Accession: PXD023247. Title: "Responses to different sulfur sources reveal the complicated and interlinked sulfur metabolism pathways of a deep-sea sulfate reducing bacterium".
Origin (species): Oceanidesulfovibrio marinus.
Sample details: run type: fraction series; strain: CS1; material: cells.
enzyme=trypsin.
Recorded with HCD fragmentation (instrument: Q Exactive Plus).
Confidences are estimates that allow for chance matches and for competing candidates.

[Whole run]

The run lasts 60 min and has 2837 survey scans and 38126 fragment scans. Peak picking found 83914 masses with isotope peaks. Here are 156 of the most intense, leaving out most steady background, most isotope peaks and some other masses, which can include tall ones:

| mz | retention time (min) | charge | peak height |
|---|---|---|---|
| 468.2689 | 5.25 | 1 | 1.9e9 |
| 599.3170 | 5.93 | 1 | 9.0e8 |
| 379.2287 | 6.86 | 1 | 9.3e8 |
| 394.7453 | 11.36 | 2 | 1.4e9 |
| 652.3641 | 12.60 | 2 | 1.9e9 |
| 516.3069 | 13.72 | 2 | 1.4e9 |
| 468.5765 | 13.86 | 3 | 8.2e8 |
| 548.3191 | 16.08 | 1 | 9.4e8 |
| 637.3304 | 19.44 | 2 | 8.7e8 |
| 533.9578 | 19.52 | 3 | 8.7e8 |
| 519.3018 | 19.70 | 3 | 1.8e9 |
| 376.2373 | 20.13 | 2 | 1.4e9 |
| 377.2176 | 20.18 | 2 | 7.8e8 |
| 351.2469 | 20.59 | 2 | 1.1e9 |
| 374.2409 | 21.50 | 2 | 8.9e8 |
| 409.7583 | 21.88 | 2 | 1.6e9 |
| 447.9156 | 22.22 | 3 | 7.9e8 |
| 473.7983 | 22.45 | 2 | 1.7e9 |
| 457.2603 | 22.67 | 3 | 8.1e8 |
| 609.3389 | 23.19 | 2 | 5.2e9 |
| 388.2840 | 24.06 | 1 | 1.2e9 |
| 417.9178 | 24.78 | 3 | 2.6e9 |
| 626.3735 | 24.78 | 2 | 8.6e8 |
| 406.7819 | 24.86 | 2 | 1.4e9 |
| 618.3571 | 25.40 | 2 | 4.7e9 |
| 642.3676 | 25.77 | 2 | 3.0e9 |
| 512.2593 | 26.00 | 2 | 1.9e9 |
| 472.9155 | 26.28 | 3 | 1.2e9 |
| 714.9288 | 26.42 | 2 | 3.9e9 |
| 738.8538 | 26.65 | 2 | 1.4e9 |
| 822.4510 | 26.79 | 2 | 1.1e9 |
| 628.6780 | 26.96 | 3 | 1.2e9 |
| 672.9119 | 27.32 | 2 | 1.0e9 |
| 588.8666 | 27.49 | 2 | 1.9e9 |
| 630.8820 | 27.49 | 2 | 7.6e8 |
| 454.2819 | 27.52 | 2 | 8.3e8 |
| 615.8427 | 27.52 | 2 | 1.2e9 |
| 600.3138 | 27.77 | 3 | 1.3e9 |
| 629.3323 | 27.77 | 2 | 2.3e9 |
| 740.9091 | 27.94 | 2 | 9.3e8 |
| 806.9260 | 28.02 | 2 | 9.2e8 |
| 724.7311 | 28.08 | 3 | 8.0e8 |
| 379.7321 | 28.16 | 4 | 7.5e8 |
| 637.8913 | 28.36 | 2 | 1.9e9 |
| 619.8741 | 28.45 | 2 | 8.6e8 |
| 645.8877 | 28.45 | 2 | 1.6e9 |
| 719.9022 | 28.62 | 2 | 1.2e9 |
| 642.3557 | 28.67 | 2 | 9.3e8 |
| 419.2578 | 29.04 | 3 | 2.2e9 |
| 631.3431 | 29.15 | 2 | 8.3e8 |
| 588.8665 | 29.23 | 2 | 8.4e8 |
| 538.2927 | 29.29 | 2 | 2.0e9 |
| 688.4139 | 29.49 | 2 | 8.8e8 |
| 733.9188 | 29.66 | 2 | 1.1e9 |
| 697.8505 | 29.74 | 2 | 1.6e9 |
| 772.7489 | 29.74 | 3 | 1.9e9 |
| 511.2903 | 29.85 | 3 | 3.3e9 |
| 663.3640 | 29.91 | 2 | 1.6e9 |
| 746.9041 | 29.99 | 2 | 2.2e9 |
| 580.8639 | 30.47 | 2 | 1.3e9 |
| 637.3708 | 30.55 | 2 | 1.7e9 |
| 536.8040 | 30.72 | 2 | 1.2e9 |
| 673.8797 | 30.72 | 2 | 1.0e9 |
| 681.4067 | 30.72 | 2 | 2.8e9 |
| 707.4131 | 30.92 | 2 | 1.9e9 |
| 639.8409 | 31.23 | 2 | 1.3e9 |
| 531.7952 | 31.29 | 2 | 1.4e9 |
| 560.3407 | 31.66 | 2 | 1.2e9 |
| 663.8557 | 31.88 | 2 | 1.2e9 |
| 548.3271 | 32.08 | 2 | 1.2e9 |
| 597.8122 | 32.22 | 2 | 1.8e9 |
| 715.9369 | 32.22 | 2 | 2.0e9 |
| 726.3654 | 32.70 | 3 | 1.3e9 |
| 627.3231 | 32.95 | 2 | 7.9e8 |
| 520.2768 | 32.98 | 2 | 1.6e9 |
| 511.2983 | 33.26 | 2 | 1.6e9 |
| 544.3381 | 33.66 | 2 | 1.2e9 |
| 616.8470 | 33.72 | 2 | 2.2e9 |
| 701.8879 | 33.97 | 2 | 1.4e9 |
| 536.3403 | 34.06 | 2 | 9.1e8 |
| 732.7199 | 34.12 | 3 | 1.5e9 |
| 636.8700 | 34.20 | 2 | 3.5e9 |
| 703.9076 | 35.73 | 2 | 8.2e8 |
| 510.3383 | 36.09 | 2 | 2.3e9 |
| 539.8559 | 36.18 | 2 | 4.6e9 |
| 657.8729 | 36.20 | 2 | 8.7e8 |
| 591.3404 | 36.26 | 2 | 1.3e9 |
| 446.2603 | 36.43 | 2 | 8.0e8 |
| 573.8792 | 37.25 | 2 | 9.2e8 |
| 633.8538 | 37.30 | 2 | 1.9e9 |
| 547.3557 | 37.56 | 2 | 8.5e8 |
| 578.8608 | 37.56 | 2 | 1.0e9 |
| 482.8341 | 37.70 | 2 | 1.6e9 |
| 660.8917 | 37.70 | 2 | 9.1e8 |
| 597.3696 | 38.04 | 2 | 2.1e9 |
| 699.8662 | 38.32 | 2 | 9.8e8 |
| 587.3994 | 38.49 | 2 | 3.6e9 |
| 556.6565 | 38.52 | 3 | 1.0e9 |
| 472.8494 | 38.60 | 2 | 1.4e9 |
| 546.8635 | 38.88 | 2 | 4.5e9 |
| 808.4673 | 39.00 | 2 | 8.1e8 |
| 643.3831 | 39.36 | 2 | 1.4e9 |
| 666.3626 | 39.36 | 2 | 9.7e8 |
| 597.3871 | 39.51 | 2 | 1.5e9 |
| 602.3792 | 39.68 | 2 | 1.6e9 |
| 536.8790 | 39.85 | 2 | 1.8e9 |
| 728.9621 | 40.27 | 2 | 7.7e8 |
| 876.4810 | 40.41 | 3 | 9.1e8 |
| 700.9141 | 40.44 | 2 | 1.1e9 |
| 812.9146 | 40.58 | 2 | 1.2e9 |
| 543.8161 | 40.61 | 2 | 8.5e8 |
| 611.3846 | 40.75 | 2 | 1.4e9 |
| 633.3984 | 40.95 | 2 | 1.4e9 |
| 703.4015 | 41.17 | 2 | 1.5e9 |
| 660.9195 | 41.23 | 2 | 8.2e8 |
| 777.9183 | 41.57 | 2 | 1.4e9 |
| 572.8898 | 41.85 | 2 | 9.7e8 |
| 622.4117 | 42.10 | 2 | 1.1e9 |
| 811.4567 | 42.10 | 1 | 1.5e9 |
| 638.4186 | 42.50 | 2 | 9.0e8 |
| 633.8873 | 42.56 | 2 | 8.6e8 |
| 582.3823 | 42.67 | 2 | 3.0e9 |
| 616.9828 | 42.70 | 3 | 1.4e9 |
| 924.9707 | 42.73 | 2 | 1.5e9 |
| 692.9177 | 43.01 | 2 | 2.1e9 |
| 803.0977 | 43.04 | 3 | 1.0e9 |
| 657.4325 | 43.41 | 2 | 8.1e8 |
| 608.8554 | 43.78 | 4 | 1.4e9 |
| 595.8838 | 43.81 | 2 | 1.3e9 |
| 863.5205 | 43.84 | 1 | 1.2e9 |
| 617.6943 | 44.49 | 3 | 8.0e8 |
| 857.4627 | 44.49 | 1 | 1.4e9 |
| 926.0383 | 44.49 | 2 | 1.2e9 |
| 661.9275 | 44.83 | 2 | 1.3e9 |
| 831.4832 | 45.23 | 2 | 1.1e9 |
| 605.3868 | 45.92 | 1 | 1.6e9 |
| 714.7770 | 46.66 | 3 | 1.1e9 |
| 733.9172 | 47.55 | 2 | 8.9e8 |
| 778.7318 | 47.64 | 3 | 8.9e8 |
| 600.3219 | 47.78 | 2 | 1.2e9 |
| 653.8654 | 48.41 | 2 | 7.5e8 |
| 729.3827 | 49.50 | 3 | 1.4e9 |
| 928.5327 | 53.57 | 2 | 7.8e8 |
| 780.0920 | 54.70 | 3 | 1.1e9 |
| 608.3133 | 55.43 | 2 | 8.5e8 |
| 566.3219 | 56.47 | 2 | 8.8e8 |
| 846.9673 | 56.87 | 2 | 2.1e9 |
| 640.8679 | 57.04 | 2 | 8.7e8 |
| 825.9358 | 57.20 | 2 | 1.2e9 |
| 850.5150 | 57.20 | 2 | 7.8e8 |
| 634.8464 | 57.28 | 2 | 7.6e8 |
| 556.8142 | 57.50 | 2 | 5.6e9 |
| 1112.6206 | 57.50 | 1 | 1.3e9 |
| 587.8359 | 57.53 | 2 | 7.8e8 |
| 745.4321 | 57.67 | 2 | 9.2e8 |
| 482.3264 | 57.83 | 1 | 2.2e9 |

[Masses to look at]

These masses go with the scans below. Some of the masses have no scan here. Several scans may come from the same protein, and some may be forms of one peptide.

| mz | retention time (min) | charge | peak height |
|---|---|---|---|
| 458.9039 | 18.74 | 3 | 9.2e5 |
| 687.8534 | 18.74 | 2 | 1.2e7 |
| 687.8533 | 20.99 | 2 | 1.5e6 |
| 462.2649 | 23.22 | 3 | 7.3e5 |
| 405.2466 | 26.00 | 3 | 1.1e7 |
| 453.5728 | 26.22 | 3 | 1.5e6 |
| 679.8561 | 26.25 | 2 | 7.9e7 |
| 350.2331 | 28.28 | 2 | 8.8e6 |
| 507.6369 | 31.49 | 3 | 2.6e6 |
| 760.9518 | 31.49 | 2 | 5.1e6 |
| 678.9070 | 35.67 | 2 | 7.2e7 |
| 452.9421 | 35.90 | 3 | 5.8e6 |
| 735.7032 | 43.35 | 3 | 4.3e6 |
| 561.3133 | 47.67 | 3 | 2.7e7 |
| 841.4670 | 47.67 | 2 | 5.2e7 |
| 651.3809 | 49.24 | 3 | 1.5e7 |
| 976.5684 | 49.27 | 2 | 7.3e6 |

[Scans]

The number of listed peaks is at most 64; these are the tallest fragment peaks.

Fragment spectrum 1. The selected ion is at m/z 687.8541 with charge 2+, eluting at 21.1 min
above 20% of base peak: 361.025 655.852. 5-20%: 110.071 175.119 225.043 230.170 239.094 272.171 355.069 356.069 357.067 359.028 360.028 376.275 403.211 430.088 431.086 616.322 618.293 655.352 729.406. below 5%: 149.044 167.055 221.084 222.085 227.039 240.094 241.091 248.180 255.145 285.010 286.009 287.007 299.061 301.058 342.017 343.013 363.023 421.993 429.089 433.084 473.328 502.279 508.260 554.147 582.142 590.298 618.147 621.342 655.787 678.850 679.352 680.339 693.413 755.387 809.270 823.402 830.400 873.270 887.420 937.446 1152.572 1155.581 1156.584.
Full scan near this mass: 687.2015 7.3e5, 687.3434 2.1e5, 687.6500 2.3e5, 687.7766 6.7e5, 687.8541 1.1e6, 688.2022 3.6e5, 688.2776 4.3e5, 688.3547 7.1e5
Peptide candidates:
1. (tmt)-GSEDM(ox)SFK(tmt), probability 90%
Peak identities:
230.17  cleaved tag
376.28  y1+
590.30  a4+
618.29  b4+
655.85  precursor-CH4SO++
678.85  precursor-H2O++
679.35  precursor-NH3++
693.41  y4-CH4SO+

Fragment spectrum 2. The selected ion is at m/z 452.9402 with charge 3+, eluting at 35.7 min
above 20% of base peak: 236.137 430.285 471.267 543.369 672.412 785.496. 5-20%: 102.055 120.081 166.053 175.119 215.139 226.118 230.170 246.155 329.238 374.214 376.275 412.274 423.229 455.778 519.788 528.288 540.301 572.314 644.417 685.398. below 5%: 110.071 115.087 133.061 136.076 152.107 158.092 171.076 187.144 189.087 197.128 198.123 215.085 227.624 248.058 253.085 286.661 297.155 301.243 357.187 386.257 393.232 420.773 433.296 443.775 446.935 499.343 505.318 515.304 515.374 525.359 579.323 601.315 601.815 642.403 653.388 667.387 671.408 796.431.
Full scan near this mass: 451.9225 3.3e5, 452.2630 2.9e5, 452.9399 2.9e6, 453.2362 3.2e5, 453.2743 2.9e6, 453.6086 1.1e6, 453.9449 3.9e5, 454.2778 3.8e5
Peptide candidates:
1. (tmt)-VTLELTPQAR, probability 99%
Peak identities:
102.06  Imm-E
158.09  y1-NH3+
175.12  y1+
187.14  int. TL-CO
197.13  int. TL-H2O
198.12  int. PQ-CO
215.14  int. TL
226.12  int. PQ
227.62  y4-NH3++
230.17  cleaved tag
236.14  y4++
246.16  y2+
286.66  y5++
297.16  int. PQA
301.24  a1+
329.24  b1+
357.19  y3-NH3+
374.21  y3+
412.27  b2-H2O+
430.29  b2+
446.94  precursor-H2O+++
471.27  y4+
515.37  a3+
525.36  b3-H2O+
543.37  b3+
572.31  y5+
644.42  a4+
667.39  y6-H2O+
672.41  b4+
685.40  y6+
785.50  b5+
796.43  y7-H2O+

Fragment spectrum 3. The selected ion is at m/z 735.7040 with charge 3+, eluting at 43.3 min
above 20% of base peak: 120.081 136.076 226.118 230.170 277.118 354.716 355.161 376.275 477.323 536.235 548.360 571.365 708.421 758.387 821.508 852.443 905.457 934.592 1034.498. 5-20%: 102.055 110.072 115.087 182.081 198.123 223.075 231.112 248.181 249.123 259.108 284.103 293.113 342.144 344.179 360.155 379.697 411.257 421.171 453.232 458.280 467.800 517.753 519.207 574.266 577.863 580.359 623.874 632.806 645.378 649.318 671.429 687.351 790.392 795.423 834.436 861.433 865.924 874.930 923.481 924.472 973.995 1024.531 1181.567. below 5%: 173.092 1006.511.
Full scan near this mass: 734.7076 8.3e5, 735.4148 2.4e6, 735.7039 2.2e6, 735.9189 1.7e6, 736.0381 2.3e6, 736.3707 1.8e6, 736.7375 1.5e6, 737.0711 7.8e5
Peptide candidates:
1. (tmt)-DDNLAFEFTAGSC(cam)ATK(tmt), probability 99%
Peak identities:
102.06  Imm-E
120.08  Imm-F
230.17  cleaved tag
376.28  y1+
477.32  y2+
548.36  y3+
574.27  b3+
687.35  b4+
758.39  b5+
795.42  y5+
834.44  y6-H2O+
852.44  y6+
905.46  b6+
923.48  y7+
1006.51  y8-H2O+
1024.53  y8+
1034.50  b7+
1181.57  b8+

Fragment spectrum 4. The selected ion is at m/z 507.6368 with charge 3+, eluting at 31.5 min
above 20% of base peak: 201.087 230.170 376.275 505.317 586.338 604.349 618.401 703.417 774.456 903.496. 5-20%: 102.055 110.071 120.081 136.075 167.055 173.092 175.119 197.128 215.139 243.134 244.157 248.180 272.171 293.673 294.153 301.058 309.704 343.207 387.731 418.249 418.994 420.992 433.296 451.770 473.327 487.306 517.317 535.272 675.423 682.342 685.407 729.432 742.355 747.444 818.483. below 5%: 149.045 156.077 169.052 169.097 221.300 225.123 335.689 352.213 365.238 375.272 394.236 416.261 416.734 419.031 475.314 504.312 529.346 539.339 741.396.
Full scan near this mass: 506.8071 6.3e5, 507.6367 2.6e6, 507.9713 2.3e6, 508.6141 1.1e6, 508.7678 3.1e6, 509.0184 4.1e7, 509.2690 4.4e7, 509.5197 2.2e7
Peptide candidates:
1. (tmt)-STVSVAEIEK(tmt), probability 99%
Peak identities:
102.06  Imm-E
173.09  int. AE-CO
201.09  int. AE
215.14  int. EI-CO
225.12  int. EI-H2O
230.17  cleaved tag
243.13  int. EI
244.16  y2-H2O++
309.70  y3++
376.28  y1+
418.25  b2+
487.31  y2-H2O+
505.32  y2+
517.32  b3+
586.34  b4-H2O+
604.35  b4+
618.40  y3+
675.42  a5+
685.41  b5-H2O+
703.42  b5+
729.43  y4-H2O+
747.44  y4+
774.46  b6+
818.48  y5+
903.50  b7+

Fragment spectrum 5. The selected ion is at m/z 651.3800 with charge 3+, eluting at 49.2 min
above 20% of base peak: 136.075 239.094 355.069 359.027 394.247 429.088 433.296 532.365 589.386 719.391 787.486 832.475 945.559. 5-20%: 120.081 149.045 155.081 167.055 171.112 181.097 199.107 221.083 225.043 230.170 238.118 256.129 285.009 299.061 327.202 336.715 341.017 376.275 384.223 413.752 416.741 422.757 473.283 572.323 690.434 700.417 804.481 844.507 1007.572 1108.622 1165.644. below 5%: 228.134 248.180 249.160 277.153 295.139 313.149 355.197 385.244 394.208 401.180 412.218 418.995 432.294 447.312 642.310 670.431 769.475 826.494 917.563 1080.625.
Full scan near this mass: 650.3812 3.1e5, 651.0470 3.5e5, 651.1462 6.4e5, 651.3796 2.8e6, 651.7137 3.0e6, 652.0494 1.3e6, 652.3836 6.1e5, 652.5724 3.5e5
Peptide candidates:
1. (tmt)-PTGSFLLYGPTGVGK(tmt), probability 99%
Peak identities:
120.08  Imm-F
136.08  Imm-Y
155.08  int. GP
171.11  int. PT-CO
181.10  int. PT-H2O
199.11  int. PT
230.17  cleaved tag
238.12  int. GPT-H2O
249.16  int. LY-CO
256.13  int. GPT
277.15  int. LY
313.15  int. GPTG
336.72  y5-H2O++
355.20  int. PTGV
376.28  y1+
385.24  y6-H2O++
394.25  y6++
412.22  int. PTGVG
413.75  y7-H2O++
422.76  y7++
433.30  y2+
532.37  y3+
572.32  b4+
589.39  y4+
690.43  y5+
719.39  b5+
769.48  y6-H2O+
787.49  y6+
804.48  a6+
826.49  y7-H2O+
832.48  b6+
844.51  y7+
917.56  a7+
945.56  b7+
1007.57  y8+
1080.63  a8+
1108.62  b8+
1165.64  b9+

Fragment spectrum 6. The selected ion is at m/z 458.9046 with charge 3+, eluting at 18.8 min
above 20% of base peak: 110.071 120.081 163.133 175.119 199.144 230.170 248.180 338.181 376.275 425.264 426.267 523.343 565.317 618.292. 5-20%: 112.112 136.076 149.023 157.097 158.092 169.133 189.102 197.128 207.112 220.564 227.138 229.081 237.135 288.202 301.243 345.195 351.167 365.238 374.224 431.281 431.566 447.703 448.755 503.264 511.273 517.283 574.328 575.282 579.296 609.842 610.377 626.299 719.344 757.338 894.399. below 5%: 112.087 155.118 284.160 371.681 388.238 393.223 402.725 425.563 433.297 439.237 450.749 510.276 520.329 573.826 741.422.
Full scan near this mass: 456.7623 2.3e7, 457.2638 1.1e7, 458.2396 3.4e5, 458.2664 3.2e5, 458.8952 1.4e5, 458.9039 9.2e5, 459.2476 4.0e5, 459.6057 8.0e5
Peptide candidates:
1. (tmt)-GSEDM(ox)SFK(tmt), probability 99%
Peak identities:
120.08  Imm-F
230.17  cleaved tag
374.22  b2+
376.28  y1+
503.26  b3+
523.34  y2+
610.38  y3+
618.29  b4+

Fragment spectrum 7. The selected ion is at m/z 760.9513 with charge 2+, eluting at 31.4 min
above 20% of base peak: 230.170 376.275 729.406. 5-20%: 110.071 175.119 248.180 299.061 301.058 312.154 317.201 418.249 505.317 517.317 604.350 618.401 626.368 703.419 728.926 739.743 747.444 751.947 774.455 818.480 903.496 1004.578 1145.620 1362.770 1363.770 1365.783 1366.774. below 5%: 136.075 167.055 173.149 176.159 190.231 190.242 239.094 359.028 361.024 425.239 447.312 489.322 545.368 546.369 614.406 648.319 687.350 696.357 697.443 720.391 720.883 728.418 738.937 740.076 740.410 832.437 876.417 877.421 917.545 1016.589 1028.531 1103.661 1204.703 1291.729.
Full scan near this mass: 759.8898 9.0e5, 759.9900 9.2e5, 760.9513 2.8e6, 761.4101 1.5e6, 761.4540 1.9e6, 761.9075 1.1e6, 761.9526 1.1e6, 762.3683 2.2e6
Same neutral mass as scan 4, in a different charge state and at about the same time. The peaks in common include scan 4's b5+, b6+, b7+, y1+, y2+, y3+, y4+ and y5+.
Peptide candidates:
1. (tmt)-STVSVAEIEK(tmt), probability 99%
Peak identities:
230.17  cleaved tag
317.20  b1+
376.28  y1+
418.25  b2+
489.32  a3+
505.32  y2+
517.32  b3+
604.35  b4+
618.40  y3+
703.42  b5+
747.44  y4+
751.95  precursor-H2O++
774.46  b6+
818.48  y5+
903.50  b7+
917.55  y6+
1004.58  y7+
1016.59  b8+
1145.62  b9+
1204.70  y9+

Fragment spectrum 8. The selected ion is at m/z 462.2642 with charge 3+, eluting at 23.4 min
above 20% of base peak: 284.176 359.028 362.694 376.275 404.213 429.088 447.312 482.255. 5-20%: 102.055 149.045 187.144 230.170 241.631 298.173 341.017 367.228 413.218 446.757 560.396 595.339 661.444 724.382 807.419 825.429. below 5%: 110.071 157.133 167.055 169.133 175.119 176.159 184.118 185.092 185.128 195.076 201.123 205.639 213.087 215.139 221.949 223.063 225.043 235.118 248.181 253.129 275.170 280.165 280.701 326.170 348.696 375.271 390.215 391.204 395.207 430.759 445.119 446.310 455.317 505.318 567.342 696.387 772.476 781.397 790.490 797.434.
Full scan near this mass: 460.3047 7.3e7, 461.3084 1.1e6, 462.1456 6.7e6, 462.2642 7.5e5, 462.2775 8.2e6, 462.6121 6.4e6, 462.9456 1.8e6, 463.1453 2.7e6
Peptide candidates:
1. (tmt)-HDLEGDLK(tmt), probability 90%
Peak identities:
102.06  Imm-E
110.07  Imm-H
184.12  b1++
230.17  cleaved tag
241.63  b2++
298.17  b3++
362.69  b4++
367.23  b1+
376.28  y1+
391.20  b5++
482.26  b2+
567.34  a3+
595.34  b3+
696.39  a4+
724.38  b4+
781.40  b5+

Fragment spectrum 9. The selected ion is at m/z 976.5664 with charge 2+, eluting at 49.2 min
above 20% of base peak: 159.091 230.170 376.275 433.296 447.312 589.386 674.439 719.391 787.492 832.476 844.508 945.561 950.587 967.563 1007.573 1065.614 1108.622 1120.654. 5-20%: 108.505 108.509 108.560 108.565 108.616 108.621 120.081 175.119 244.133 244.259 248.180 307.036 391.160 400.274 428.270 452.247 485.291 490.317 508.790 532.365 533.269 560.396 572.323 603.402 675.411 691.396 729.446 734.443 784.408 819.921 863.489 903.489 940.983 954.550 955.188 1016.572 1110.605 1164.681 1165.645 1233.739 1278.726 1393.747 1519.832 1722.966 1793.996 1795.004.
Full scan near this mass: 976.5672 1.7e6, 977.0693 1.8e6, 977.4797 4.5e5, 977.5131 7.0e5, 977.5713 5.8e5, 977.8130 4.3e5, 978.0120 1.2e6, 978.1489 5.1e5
Same neutral mass as scan 5, at another charge and at about the same time. Shared peaks include scan 5's b9+, y1+, y2+, y3+, y4+, y6+, y7+ and y8+.
Peptide candidates:
1. (tmt)-PTGSFLLYGPTGVGK(tmt), probability 99%
Peak identities:
120.08  Imm-F
230.17  cleaved tag
376.28  y1+
400.27  a2+
428.27  b2+
433.30  y2+
485.29  b3+
532.37  y3+
572.32  b4+
589.39  y4+
691.40  a5+
719.39  b5+
787.49  y6+
832.48  b6+
844.51  y7+
945.56  b7+
967.56  precursor-H2O++
1007.57  y8+
1108.62  b8+
1120.65  y9+
1165.65  b9+
1233.74  y10+
1519.83  b13+

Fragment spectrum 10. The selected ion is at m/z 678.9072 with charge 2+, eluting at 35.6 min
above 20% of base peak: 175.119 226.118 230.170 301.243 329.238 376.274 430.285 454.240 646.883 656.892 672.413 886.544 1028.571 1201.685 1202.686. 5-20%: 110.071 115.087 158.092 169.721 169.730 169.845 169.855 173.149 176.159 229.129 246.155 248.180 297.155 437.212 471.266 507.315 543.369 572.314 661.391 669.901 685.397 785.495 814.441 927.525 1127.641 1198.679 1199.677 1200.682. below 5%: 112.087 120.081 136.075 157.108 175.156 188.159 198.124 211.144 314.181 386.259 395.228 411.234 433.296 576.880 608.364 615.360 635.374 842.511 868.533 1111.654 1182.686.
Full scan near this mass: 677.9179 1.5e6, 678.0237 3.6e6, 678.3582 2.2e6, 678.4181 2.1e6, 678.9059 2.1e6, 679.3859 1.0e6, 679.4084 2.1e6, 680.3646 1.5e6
Same neutral mass as scan 2, in a different charge state and at about the same time. The peaks in common include that scan's b3+, b4+, b5+, y1+, y2+, y4+, y5+ and y6+.
Peptide candidates:
1. (tmt)-VTLELTPQAR, probability 99%
Peak identities:
112.09  Imm-R-NH3
157.11  y1-H2O+
158.09  y1-NH3+
175.12  y1+
198.12  int. PQ-CO
226.12  int. PQ
229.13  y2-NH3+
230.17  cleaved tag
246.16  y2+
297.16  int. PQA
301.24  a1+
329.24  b1+
430.29  b2+
454.24  y4-NH3+
471.27  y4+
543.37  b3+
572.31  y5+
669.90  precursor-H2O++
672.41  b4+
685.40  y6+
785.50  b5+
814.44  y7+
868.53  b6-H2O+
886.54  b6+
927.53  y8+
1028.57  y9+
1111.65  b8+
1182.69  b9+

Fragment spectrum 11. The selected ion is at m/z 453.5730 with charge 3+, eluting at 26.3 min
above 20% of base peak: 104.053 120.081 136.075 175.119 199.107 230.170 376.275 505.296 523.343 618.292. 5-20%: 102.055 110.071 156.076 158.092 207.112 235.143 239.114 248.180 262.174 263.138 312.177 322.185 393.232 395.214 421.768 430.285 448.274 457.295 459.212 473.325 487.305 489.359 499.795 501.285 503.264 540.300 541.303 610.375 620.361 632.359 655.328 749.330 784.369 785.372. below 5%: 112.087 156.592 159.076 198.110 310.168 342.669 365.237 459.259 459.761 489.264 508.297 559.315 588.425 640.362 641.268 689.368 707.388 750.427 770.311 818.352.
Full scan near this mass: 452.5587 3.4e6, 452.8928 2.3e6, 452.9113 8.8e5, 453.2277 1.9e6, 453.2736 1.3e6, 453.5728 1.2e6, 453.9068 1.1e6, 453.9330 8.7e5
Relative to scan 6, the neutral mass is about 15.99 Da lighter. Recurring here: scan 6's b3+, b4+, y1+, y2+ and y3+.
Peptide candidates:
1. (tmt)-GSEDMSFK(tmt), probability 98%
Peak identities:
102.06  Imm-E
104.05  Imm-M
120.08  Imm-F
230.17  cleaved tag
262.17  y2++
376.28  y1+
503.26  b3+
523.34  y2+
610.38  y3+
618.29  b4+
749.33  b5+
818.35  b6-H2O+

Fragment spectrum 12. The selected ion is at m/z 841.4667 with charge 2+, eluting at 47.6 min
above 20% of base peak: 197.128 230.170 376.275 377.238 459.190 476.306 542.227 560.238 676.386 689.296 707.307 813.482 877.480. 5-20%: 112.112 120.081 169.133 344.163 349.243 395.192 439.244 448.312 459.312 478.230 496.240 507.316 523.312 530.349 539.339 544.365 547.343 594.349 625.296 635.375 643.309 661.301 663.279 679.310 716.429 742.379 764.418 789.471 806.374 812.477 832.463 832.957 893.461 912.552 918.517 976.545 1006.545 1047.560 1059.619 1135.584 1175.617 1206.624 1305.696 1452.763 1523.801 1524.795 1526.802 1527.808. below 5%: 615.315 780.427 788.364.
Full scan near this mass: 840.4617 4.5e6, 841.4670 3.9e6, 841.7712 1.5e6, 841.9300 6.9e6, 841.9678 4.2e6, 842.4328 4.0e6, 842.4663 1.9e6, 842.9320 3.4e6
Peptide candidates:
1. (tmt)-FVAELEEQMK(tmt), probability 99%
Peak identities:
120.08  Imm-F
230.17  cleaved tag
349.24  a1+
376.28  y1+
377.24  b1+
448.31  a2+
476.31  b2+
507.32  y2+
547.34  b3+
635.38  y3+
676.39  b4+
764.42  y4+
789.47  b5+
832.46  precursor-H2O++
832.96  precursor-NH3++
893.46  y5+
918.52  b6+
1006.55  y6+
1047.56  b7+
1135.58  y7+
1175.62  b8+
1206.62  y8+
1305.70  y9+

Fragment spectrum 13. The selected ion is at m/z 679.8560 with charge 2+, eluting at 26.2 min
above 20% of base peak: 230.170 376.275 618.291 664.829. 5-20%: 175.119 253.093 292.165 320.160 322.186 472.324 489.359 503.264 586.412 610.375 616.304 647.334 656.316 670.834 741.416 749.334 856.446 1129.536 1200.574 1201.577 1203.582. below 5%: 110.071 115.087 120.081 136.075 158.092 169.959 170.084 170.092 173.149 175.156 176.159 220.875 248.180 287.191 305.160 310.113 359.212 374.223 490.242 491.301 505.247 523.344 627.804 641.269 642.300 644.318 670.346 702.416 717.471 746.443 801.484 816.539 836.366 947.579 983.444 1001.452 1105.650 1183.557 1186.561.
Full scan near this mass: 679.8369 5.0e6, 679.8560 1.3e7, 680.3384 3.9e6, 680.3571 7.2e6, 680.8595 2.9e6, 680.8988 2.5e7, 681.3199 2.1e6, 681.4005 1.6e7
Same neutral mass as scan 11, in a different charge state and at about the same time. The peaks in common include that scan's b3+, b4+, b5+, y1+, y2+ and y3+.
Peptide candidates:
1. (tmt)-GSEDMSFK(tmt), probability 99%
Peak identities:
120.08  Imm-F
230.17  cleaved tag
287.19  b1+
374.22  b2+
376.28  y1+
503.26  b3+
523.34  y2+
610.38  y3+
618.29  b4+
741.42  y4+
749.33  b5+
836.37  b6+
856.45  y5+
983.44  b7+

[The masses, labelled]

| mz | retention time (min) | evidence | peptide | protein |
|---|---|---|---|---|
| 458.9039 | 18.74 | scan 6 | (tmt)-GSEDM(ox)SFK(tmt) | clpA |
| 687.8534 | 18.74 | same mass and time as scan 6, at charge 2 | (tmt)-GSEDM(ox)SFK(tmt) | clpA |
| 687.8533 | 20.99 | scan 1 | (tmt)-GSEDM(ox)SFK(tmt) | clpA |
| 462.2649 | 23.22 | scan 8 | (tmt)-HDLEGDLK(tmt) | clpA |
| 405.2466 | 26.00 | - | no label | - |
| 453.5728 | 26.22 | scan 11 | (tmt)-GSEDMSFK(tmt) | clpA |
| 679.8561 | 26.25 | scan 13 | (tmt)-GSEDMSFK(tmt) | clpA |
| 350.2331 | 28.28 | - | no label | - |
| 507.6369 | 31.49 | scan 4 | (tmt)-STVSVAEIEK(tmt) | clpA |
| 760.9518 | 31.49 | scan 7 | (tmt)-STVSVAEIEK(tmt) | clpA |
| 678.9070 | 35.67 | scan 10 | (tmt)-VTLELTPQAR | clpA |
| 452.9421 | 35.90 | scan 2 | (tmt)-VTLELTPQAR | clpA |
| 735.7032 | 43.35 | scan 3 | (tmt)-DDNLAFEFTAGSC(cam)ATK(tmt) | clpA |
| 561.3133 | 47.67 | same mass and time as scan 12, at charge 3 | (tmt)-FVAELEEQMK(tmt) | clpA |
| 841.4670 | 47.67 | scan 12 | (tmt)-FVAELEEQMK(tmt) | clpA |
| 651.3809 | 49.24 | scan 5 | (tmt)-PTGSFLLYGPTGVGK(tmt) | clpA |
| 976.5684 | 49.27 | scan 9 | (tmt)-PTGSFLLYGPTGVGK(tmt) | clpA |

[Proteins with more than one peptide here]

- Scans 1, 2, 3, 4, 5, 6, 7, 8, 9, 10, 11, 12 and 13: 7 peptides of ATP-dependent Clp protease ATP-binding subunit ClpA (clpA, A0A6P1ZJ79). These scans cover residues 418-427, 449-456, 486-500, 622-629, 667-676, 680-689 and 746-761 of its 778 residues.